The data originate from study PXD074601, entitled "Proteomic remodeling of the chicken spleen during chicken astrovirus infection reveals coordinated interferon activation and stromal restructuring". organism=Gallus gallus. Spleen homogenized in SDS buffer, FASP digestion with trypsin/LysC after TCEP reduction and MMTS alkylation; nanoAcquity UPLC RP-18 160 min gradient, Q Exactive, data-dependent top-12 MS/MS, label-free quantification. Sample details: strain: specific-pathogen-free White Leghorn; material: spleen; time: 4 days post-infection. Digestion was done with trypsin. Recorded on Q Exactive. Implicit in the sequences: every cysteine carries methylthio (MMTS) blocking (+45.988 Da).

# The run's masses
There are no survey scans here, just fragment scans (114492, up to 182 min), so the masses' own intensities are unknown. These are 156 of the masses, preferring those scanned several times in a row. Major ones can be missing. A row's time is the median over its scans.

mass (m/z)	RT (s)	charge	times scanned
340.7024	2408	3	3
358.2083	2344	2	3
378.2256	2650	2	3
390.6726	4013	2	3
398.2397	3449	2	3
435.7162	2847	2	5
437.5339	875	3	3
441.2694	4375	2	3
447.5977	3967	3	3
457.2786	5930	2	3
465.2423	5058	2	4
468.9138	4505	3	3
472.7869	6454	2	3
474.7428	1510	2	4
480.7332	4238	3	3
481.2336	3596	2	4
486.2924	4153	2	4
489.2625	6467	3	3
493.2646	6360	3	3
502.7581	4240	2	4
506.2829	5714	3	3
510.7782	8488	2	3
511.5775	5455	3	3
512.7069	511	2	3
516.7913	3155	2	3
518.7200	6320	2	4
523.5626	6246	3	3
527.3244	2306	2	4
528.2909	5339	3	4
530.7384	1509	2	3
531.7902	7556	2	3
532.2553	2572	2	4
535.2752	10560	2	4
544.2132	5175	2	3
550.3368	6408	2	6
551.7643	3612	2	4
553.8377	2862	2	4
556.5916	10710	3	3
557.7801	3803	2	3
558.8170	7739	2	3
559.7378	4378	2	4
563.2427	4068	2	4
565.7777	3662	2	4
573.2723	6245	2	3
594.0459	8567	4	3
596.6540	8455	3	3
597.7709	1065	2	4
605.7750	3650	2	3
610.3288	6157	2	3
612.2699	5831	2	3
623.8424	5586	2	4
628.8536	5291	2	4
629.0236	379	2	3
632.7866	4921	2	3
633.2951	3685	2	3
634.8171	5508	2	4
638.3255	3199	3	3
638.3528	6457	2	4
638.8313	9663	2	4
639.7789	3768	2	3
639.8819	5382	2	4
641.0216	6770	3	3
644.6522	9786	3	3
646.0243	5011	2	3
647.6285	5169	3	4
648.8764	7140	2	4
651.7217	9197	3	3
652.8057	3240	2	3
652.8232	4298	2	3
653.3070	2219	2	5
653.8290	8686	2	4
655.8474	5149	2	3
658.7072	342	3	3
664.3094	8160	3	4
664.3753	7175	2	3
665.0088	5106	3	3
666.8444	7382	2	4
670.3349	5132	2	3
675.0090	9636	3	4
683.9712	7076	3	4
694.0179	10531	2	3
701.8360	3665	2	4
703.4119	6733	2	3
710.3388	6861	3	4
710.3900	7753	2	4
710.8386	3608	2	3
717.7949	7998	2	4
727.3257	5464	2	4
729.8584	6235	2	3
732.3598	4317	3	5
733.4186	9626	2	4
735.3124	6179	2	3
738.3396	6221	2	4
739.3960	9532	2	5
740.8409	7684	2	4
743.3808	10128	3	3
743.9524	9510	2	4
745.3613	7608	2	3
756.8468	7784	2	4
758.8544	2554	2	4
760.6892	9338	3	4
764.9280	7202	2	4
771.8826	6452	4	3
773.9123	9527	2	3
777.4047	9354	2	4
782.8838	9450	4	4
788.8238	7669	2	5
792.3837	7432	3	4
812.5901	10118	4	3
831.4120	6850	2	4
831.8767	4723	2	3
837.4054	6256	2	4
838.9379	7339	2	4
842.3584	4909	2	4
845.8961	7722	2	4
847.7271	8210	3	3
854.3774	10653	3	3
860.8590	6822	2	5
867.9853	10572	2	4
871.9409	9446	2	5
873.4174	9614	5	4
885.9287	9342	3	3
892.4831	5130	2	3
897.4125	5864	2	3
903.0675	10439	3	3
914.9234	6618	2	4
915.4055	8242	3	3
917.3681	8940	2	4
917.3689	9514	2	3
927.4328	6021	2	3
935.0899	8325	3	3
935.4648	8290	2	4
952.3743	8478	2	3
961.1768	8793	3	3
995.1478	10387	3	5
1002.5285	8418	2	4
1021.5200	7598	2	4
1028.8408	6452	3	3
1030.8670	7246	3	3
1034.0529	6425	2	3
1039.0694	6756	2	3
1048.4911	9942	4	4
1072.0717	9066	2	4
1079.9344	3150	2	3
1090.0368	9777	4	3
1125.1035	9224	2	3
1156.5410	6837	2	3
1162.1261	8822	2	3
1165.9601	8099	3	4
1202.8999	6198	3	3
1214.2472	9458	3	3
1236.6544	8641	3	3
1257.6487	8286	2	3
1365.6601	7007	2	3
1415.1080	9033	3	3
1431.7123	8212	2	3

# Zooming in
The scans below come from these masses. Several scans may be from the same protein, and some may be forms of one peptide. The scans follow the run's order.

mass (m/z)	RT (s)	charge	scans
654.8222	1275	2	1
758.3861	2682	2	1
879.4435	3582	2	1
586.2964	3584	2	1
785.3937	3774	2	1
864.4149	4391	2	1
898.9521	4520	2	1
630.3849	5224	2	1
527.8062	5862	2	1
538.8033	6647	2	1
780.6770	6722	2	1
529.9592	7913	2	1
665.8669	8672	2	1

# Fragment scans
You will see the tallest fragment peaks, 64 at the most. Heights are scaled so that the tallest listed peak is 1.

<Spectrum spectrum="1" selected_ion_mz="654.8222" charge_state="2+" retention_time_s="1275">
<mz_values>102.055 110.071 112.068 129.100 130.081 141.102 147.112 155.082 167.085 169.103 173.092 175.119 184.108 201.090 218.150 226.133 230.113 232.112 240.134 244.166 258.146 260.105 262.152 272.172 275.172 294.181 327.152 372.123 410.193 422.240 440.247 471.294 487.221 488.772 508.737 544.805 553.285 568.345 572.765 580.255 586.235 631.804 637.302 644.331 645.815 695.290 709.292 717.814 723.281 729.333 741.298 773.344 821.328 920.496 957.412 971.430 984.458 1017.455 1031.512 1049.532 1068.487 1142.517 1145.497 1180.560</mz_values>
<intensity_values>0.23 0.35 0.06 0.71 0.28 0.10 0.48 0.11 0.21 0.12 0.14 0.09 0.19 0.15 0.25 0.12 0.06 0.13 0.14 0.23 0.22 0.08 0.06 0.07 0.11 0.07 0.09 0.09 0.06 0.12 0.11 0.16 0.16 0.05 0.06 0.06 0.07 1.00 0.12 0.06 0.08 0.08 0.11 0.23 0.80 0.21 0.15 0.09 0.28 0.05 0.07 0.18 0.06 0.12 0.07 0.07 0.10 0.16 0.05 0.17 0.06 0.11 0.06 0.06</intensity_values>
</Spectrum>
First choice: QMESQHPPVQK
Confidence: 99%
Competing matches: none
Protein: Nuclear pore complex protein Nup153 (NUP153, A0A8V0YGY2)
Peak assignments:
102.055: immonium E
110.071: immonium H
147.112: y1
232.112: a2
258.146: y2-NH3
260.105: b2
275.172: y2
294.181: internal-PPV
372.123: b3-NH3
422.240: internal-PPVQ
471.294: y4
508.737: b9-H2O(2+)
568.345: y5
572.765: b10-H2O(2+)
586.235: b5-H2O
645.815: p-H2O(2+)
723.281: b6-H2O
741.298: b6
821.328: b7-NH3
920.496: y8
1017.455: b9-NH3
1031.512: y9-H2O
1049.532: y9
1145.497: b10-NH3
1180.560: y10

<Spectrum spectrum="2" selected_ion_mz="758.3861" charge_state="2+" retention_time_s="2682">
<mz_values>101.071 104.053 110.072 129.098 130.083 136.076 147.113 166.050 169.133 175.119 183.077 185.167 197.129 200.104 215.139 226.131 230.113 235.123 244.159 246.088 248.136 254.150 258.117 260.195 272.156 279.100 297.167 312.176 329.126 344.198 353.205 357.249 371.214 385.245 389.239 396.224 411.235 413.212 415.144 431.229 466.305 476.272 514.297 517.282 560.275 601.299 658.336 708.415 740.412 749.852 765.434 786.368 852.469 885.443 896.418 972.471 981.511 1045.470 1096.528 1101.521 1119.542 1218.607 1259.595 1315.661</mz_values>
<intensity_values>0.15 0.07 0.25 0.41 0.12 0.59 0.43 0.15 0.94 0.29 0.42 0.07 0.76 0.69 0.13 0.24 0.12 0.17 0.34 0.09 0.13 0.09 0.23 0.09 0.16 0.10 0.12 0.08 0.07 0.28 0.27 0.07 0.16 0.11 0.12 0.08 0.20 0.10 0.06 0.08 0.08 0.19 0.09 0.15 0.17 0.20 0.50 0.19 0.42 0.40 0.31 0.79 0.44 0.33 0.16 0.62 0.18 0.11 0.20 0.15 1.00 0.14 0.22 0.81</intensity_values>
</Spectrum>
First choice: AQPVFSVGQSEHTK at M+1
Confidence: 99%
Competing matches: none
Protein: Nuclear pore complex protein Nup153 (NUP153, A0A8V0YGY2)
Peak assignments:
101.071: immonium Q
110.072: immonium H
147.113: y1
183.077: b2-NH3
200.104: b2
344.198: internal-PVF
396.224: b4
431.229: internal-PVFS
560.275: y10(2+)
601.299: y5
658.336: y12(2+)
786.368: y7
885.443: y8
972.471: y9
1101.521: y10-H2O
1119.542: y10
1218.607: y11
1315.661: y12

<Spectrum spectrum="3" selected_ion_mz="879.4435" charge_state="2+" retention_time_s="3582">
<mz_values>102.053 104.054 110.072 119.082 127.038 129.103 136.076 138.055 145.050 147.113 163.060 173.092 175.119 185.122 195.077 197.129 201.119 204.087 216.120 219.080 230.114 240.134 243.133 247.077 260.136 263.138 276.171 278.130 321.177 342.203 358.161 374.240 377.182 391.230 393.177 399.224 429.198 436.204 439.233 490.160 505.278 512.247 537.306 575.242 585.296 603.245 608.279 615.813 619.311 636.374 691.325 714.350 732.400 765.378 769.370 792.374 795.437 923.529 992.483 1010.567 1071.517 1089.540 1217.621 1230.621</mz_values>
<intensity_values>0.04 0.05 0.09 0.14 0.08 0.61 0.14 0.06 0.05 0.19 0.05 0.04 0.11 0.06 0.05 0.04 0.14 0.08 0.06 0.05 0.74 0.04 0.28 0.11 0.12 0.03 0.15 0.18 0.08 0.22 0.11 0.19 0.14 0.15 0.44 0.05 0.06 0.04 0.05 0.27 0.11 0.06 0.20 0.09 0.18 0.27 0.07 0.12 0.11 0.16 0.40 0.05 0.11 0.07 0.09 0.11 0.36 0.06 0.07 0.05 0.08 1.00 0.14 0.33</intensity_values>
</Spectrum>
First choice: TQYFKPSLTPSADSSK at M+1
Confidence: 99%
Competing matches: none
Protein: Nuclear pore complex protein Nup153 (NUP153, A0A8V0YGY2)
Peak assignments:
129.103: y1-H2O
136.076: immonium Y
147.113: y1
230.114: b2
321.177: y3
393.177: b3
399.224: internal-PSLT
436.204: y4
439.233: internal-YFK
691.325: y7
792.374: y8
992.483: y10
1089.540: y11

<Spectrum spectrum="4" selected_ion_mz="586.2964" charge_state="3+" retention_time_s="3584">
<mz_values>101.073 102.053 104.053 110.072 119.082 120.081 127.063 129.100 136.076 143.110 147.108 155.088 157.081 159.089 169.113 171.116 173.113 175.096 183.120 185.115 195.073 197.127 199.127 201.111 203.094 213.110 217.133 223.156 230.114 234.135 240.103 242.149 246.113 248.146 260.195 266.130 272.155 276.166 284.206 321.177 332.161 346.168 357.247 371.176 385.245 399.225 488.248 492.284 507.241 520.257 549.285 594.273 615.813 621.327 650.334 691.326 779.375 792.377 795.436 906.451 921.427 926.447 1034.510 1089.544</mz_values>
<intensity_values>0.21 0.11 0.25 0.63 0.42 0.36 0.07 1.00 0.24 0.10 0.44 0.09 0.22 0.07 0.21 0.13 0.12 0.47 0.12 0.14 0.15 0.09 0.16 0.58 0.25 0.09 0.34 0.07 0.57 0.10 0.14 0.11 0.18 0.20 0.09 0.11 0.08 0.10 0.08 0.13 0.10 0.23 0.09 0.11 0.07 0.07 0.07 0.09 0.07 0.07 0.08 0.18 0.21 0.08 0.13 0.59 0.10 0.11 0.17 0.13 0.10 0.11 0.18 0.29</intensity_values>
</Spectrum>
First choice: TQYFKPSLTPSADSSK
Confidence: 90%
Competing matches: none
Protein: Nuclear pore complex protein Nup153 (NUP153, A0A8V0YGY2)
Peak assignments:
120.081: immonium F
136.076: immonium Y
230.114: b2
321.177: y3
346.168: y7(2+)
399.225: internal-PSLT
507.241: y5
594.273: y6
650.334: b5-H2O
691.326: y7
792.377: y8
1089.544: y11

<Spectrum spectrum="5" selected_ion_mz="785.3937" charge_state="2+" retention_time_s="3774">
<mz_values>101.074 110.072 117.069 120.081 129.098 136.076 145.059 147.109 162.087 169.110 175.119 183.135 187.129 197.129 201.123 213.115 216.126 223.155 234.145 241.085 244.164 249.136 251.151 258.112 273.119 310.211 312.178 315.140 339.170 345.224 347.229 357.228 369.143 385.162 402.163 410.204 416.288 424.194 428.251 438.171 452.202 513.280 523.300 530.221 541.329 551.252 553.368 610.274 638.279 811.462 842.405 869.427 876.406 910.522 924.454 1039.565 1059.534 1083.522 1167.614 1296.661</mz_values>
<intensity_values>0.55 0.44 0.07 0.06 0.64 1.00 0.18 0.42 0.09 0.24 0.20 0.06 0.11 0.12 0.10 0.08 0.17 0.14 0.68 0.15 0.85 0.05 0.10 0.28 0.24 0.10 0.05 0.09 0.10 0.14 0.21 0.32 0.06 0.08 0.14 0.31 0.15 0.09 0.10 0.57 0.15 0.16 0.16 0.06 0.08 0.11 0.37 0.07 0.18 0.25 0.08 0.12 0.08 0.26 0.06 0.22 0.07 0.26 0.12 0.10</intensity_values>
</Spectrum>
First choice: SGQEQEVEEPVLPK at M+1
Confidence: 99%
Competing matches: none
Protein: Nuclear pore complex protein Nup153 (NUP153, A0A8V0YGY2)
Peak assignments:
145.059: b2
244.164: y2
273.119: b3
310.211: internal-PVL
402.163: b4
530.221: b5
553.368: y5
811.462: y7
910.522: y8
1039.565: y9
1167.614: y10
1296.661: y11

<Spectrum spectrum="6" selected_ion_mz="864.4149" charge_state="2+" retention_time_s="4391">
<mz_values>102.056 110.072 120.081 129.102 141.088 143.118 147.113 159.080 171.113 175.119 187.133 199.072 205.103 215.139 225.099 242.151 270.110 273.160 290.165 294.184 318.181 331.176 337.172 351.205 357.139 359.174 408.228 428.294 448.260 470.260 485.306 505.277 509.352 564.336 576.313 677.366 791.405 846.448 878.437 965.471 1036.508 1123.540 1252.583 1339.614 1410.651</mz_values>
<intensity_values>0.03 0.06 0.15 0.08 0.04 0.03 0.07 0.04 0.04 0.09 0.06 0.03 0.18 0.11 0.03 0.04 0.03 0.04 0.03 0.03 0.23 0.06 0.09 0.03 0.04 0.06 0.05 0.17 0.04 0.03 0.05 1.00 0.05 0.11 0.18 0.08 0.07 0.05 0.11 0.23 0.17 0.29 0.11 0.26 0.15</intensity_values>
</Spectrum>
First choice: FGIASESASSNTAPGGFK
Confidence: 99%
Competing matches: none
Protein: Nuclear pore complex protein Nup153 (NUP153, A0A8V0YGY2)
Peak assignments:
102.056: immonium E
120.081: immonium F
129.102: y1-H2O
143.118: internal-GI-CO
147.113: y1
171.113: internal-GI
242.151: internal-GIA
294.184: y2
318.181: b3
351.205: y3
359.174: internal-PGGF
408.228: y4
505.277: y5
576.313: y6
677.366: y7
791.405: y8
878.437: y9
965.471: y10
1036.508: y11
1123.540: y12
1252.583: y13
1339.614: y14
1410.651: y15

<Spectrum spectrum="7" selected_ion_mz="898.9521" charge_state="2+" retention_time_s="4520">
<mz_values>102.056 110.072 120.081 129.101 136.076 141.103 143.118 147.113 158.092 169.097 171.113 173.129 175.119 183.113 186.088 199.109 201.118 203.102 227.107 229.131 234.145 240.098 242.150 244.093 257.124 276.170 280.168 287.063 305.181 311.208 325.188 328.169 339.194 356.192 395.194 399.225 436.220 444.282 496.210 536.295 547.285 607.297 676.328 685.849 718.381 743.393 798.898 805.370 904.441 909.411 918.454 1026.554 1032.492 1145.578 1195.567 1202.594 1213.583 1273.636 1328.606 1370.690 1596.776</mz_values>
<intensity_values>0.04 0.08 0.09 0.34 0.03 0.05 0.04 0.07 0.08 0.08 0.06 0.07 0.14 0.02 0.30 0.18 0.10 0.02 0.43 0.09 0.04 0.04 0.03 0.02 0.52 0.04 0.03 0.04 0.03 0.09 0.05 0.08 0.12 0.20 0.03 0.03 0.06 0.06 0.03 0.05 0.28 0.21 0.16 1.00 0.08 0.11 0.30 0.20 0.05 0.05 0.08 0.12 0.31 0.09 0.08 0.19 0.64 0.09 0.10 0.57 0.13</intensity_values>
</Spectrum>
First choice: VTPEPAGINLEEPSTSR
Confidence: 99%
Competing matches: none
Protein: Nuclear pore complex protein Nup153 (NUP153, A0A8V0YGY2)
Peak assignments:
102.056: immonium E
141.103: internal-PA-CO
143.118: internal-GI-CO
158.092: y1-NH3
169.097: internal-PA
171.113: internal-GI
173.129: a2
175.119: y1
183.113: b2-H2O
199.109: internal-TP
242.150: internal-AGI
280.168: b3-H2O
356.192: internal-AGIN
395.194: internal-PEPA
547.285: y5
676.328: y6
685.849: y13(2+)
798.898: y15(2+)
805.370: y7
918.454: y8
1032.492: y9
1145.578: y10
1202.594: y11
1273.636: y12
1370.690: y13
1596.776: y15

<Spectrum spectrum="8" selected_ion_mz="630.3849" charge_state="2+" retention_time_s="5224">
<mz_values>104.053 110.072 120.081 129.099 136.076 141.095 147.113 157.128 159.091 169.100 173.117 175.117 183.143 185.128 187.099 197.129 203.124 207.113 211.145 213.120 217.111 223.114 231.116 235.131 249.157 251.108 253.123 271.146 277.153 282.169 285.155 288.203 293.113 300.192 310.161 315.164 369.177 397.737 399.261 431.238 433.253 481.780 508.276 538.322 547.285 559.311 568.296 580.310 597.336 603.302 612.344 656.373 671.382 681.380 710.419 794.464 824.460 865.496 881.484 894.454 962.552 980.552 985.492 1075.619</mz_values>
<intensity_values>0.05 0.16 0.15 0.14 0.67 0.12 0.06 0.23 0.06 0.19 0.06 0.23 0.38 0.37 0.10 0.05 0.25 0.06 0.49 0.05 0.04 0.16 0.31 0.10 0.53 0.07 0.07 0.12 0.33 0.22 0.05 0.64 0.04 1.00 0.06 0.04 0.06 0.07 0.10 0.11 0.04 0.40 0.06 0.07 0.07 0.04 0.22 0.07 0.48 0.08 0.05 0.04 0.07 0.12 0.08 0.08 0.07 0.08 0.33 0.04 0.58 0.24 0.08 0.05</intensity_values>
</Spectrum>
First choice: ALLPALLHGQAR
Confidence: 99%
Competing matches: none
Protein: Abhydrolase domain containing 16A, phospholipase (A0A8V0WZV8)
Peak assignments:
110.072: immonium H
175.117: y1
185.128: b2
397.737: y7(2+)
431.238: y4
433.253: y8(2+)
481.780: y9(2+)
538.322: y10(2+)
568.296: y5
681.380: y6
794.464: y7
865.496: y8
962.552: y9
1075.619: y10

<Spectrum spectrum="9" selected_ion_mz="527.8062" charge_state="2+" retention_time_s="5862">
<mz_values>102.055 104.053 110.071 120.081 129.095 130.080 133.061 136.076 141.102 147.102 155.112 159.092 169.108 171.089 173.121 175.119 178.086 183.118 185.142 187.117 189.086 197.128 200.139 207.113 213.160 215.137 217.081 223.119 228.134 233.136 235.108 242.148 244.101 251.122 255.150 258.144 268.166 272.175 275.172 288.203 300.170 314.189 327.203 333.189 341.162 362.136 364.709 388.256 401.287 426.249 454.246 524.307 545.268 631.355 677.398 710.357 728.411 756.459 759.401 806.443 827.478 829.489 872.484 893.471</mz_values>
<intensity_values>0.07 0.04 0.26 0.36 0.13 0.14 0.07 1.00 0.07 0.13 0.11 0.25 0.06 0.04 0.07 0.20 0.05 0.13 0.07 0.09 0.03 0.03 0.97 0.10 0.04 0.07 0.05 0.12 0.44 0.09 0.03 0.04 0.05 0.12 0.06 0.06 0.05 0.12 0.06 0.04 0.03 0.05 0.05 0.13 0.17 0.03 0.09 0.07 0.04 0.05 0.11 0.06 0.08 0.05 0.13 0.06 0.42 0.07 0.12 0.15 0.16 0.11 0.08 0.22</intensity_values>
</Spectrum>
First choice: NIVPGWLQK
Confidence: 98%
Competing matches: none
Protein: Nuclear pore complex protein Nup153 (NUP153, A0A8V0YGY2)
Peak assignments:
159.092: immonium W
200.139: a2
228.134: b2
258.144: y2-NH3
275.172: y2
327.203: b3
341.162: internal-PGW
364.709: y6(2+)
388.256: y3
454.246: internal-PGWL
631.355: y5
728.411: y6
827.478: y7

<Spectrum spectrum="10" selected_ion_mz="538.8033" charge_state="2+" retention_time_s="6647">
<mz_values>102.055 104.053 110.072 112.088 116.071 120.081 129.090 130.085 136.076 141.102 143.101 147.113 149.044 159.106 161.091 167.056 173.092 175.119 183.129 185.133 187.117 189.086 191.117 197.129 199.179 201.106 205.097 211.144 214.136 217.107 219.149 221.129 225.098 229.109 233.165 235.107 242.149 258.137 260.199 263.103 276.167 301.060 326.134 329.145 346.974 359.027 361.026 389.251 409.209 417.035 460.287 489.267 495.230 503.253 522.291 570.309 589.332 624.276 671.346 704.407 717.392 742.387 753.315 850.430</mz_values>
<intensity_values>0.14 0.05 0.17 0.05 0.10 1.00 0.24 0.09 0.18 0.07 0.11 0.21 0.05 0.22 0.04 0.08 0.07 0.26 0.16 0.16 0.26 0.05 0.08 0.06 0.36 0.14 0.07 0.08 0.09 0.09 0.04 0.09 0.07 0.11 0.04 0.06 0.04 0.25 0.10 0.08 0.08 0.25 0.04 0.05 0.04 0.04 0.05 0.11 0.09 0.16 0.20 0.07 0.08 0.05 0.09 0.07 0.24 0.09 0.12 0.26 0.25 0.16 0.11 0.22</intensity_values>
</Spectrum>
First choice: LIDFVNDLK
Confidence: 95%
Competing matches: none
Protein: Solute carrier family 12 member 9 (SLC12A9, A0A8V0Z3F6)
Peak assignments:
120.081: immonium F
130.085: y1-NH3
147.113: y1
199.179: a2
260.199: y2
329.145: internal-VND
489.267: b4
717.392: y6-H2O
850.430: y7

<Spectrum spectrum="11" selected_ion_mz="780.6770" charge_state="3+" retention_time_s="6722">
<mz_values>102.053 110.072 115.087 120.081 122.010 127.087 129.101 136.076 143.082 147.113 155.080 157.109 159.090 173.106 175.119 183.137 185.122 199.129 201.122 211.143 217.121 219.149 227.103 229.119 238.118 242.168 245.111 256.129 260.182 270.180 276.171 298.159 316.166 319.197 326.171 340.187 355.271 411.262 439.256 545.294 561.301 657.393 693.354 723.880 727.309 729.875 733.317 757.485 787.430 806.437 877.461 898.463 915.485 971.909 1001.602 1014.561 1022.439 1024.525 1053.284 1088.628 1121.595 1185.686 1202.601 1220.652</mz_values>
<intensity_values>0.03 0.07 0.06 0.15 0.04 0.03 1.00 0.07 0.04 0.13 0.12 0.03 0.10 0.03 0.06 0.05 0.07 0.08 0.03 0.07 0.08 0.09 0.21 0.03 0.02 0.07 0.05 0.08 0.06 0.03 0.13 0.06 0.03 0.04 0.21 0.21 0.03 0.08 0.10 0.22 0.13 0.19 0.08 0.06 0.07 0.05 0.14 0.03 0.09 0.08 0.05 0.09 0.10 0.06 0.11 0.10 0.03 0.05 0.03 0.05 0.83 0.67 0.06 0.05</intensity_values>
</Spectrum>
First choice: AAPGTWDCDTCLVQNKPEATK
Confidence: 90%
Competing matches: none
Protein: Nuclear pore complex protein Nup153 (NUP153, A0A8V0YGY2)
Peak assignments:
115.087: a2
129.101: y1-H2O
143.082: b2
147.113: y1
159.090: immonium W
319.197: y3
545.294: y5
733.317: y19(3+)
787.430: y7
898.463: y8-NH3
915.485: y8
971.909: y16(2+)
1014.561: y9
1022.439: y17(2+)
Likely co-fragmented peptide: IPEVPFALSSSSAVR (2+, m/z 780.43): y1 175.119, b2 211.143, b3 340.187, b4 439.256, y7 693.354, y8 806.437, y11 1121.595

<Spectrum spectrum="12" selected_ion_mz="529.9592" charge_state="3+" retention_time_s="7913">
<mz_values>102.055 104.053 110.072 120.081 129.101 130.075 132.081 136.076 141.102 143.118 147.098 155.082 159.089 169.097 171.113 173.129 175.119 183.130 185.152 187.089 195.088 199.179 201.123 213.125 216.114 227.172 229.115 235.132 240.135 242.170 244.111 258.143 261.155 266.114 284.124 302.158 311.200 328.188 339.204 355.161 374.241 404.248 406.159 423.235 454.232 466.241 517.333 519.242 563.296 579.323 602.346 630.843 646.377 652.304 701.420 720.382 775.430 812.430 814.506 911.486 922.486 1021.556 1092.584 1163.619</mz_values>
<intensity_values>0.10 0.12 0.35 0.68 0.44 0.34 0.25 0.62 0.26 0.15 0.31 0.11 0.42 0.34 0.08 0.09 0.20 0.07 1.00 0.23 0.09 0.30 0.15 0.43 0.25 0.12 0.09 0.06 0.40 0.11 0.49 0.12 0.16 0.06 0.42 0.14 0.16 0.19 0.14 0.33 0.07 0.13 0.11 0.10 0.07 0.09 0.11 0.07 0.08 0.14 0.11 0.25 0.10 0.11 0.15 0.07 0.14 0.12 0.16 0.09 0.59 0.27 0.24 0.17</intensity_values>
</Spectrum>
First choice: VLDPAAVFEELKEK
Confidence: 99%
Competing matches: none
Protein: Podocalyxin (PODXL, O57604)
Peak assignments:
102.055: immonium E
120.081: immonium F
129.101: y1-H2O
240.135: internal-PAA
258.143: y2-H2O
284.124: internal-DPA
328.188: b3
339.204: internal-PAAV
355.161: internal-DPAA
404.248: y3
406.159: internal-FEE
517.333: y4
519.242: internal-FEEL
630.843: y11(2+)
646.377: y5
775.430: y6
922.486: y7
1021.556: y8
1092.584: y9
1163.619: y10

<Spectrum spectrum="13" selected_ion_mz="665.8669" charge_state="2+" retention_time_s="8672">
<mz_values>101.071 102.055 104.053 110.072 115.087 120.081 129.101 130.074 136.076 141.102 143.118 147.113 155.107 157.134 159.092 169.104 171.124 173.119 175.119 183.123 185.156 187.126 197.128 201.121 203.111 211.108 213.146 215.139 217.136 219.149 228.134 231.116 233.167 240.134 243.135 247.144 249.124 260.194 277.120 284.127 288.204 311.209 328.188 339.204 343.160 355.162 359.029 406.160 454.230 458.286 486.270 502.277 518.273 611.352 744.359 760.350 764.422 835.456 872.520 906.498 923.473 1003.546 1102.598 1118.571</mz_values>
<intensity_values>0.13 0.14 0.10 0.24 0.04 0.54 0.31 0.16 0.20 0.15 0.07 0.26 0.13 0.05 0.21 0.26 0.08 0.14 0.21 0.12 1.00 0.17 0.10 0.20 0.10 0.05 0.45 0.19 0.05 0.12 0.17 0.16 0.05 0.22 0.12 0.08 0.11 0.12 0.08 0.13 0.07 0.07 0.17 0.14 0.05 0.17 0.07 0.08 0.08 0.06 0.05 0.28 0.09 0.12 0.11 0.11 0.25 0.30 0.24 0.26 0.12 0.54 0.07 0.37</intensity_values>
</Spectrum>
Against scan 12, this peptide measures about 257.14 Da lighter. The peaks in common include scan 12's b3. Shifted by that mass: that scan's y3 to 147.113 (y1 here), y4 to 260.194 (y2 here), y8 to 764.422 (y6 here), y9 to 835.456 (y7 here), y10 to 906.498 (y8 here).
First choice: VLDPAAVFEELK
Confidence: 99%
Competing matches: none
Protein: Podocalyxin (PODXL, O57604)
Peak assignments:
102.055: immonium E
120.081: immonium F
129.101: y1-H2O
147.113: y1
240.134: internal-PAA
260.194: y2
328.188: b3
339.204: internal-PAAV
355.162: internal-DPAA
406.160: internal-FEE
486.270: internal-PAAVF
502.277: y9(2+)
518.273: y4
764.422: y6
835.456: y7
906.498: y8
1003.546: y9
1118.571: y10

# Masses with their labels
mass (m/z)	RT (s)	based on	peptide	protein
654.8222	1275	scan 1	QMESQHPPVQK	NUP153
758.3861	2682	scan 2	AQPVFSVGQSEHTK at M+1	NUP153
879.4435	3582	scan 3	TQYFKPSLTPSADSSK at M+1	NUP153
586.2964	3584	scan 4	TQYFKPSLTPSADSSK	NUP153
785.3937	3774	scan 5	SGQEQEVEEPVLPK at M+1	NUP153
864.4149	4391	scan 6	FGIASESASSNTAPGGFK	NUP153
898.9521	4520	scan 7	VTPEPAGINLEEPSTSR	NUP153
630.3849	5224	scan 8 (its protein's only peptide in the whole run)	ALLPALLHGQAR	Abhydrolase domain containing 16A, phospholipase (A0A8V0WZV8) (rests on one peptide)
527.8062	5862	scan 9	NIVPGWLQK	NUP153
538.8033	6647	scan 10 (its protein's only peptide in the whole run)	LIDFVNDLK	SLC12A9 (rests on one peptide)
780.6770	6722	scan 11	AAPGTWDCDTCLVQNKPEATK	NUP153
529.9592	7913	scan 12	VLDPAAVFEELKEK	PODXL
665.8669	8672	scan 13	VLDPAAVFEELK	PODXL

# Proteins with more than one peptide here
- Scans 1, 2, 3, 4, 5, 6, 7, 9 and 11: 8 peptides of Nuclear pore complex protein Nup153 (NUP153, A0A8V0YGY2). These scans cover residues 51-59, 100-116, 355-365, 379-394, 459-472, 716-736, 926-943 and 1110-1123 of its 1455 residues.
- Scans 12 and 13: 2 peptides of Podocalyxin (PODXL, O57604). These scans cover residues 433-446 of its 571 residues.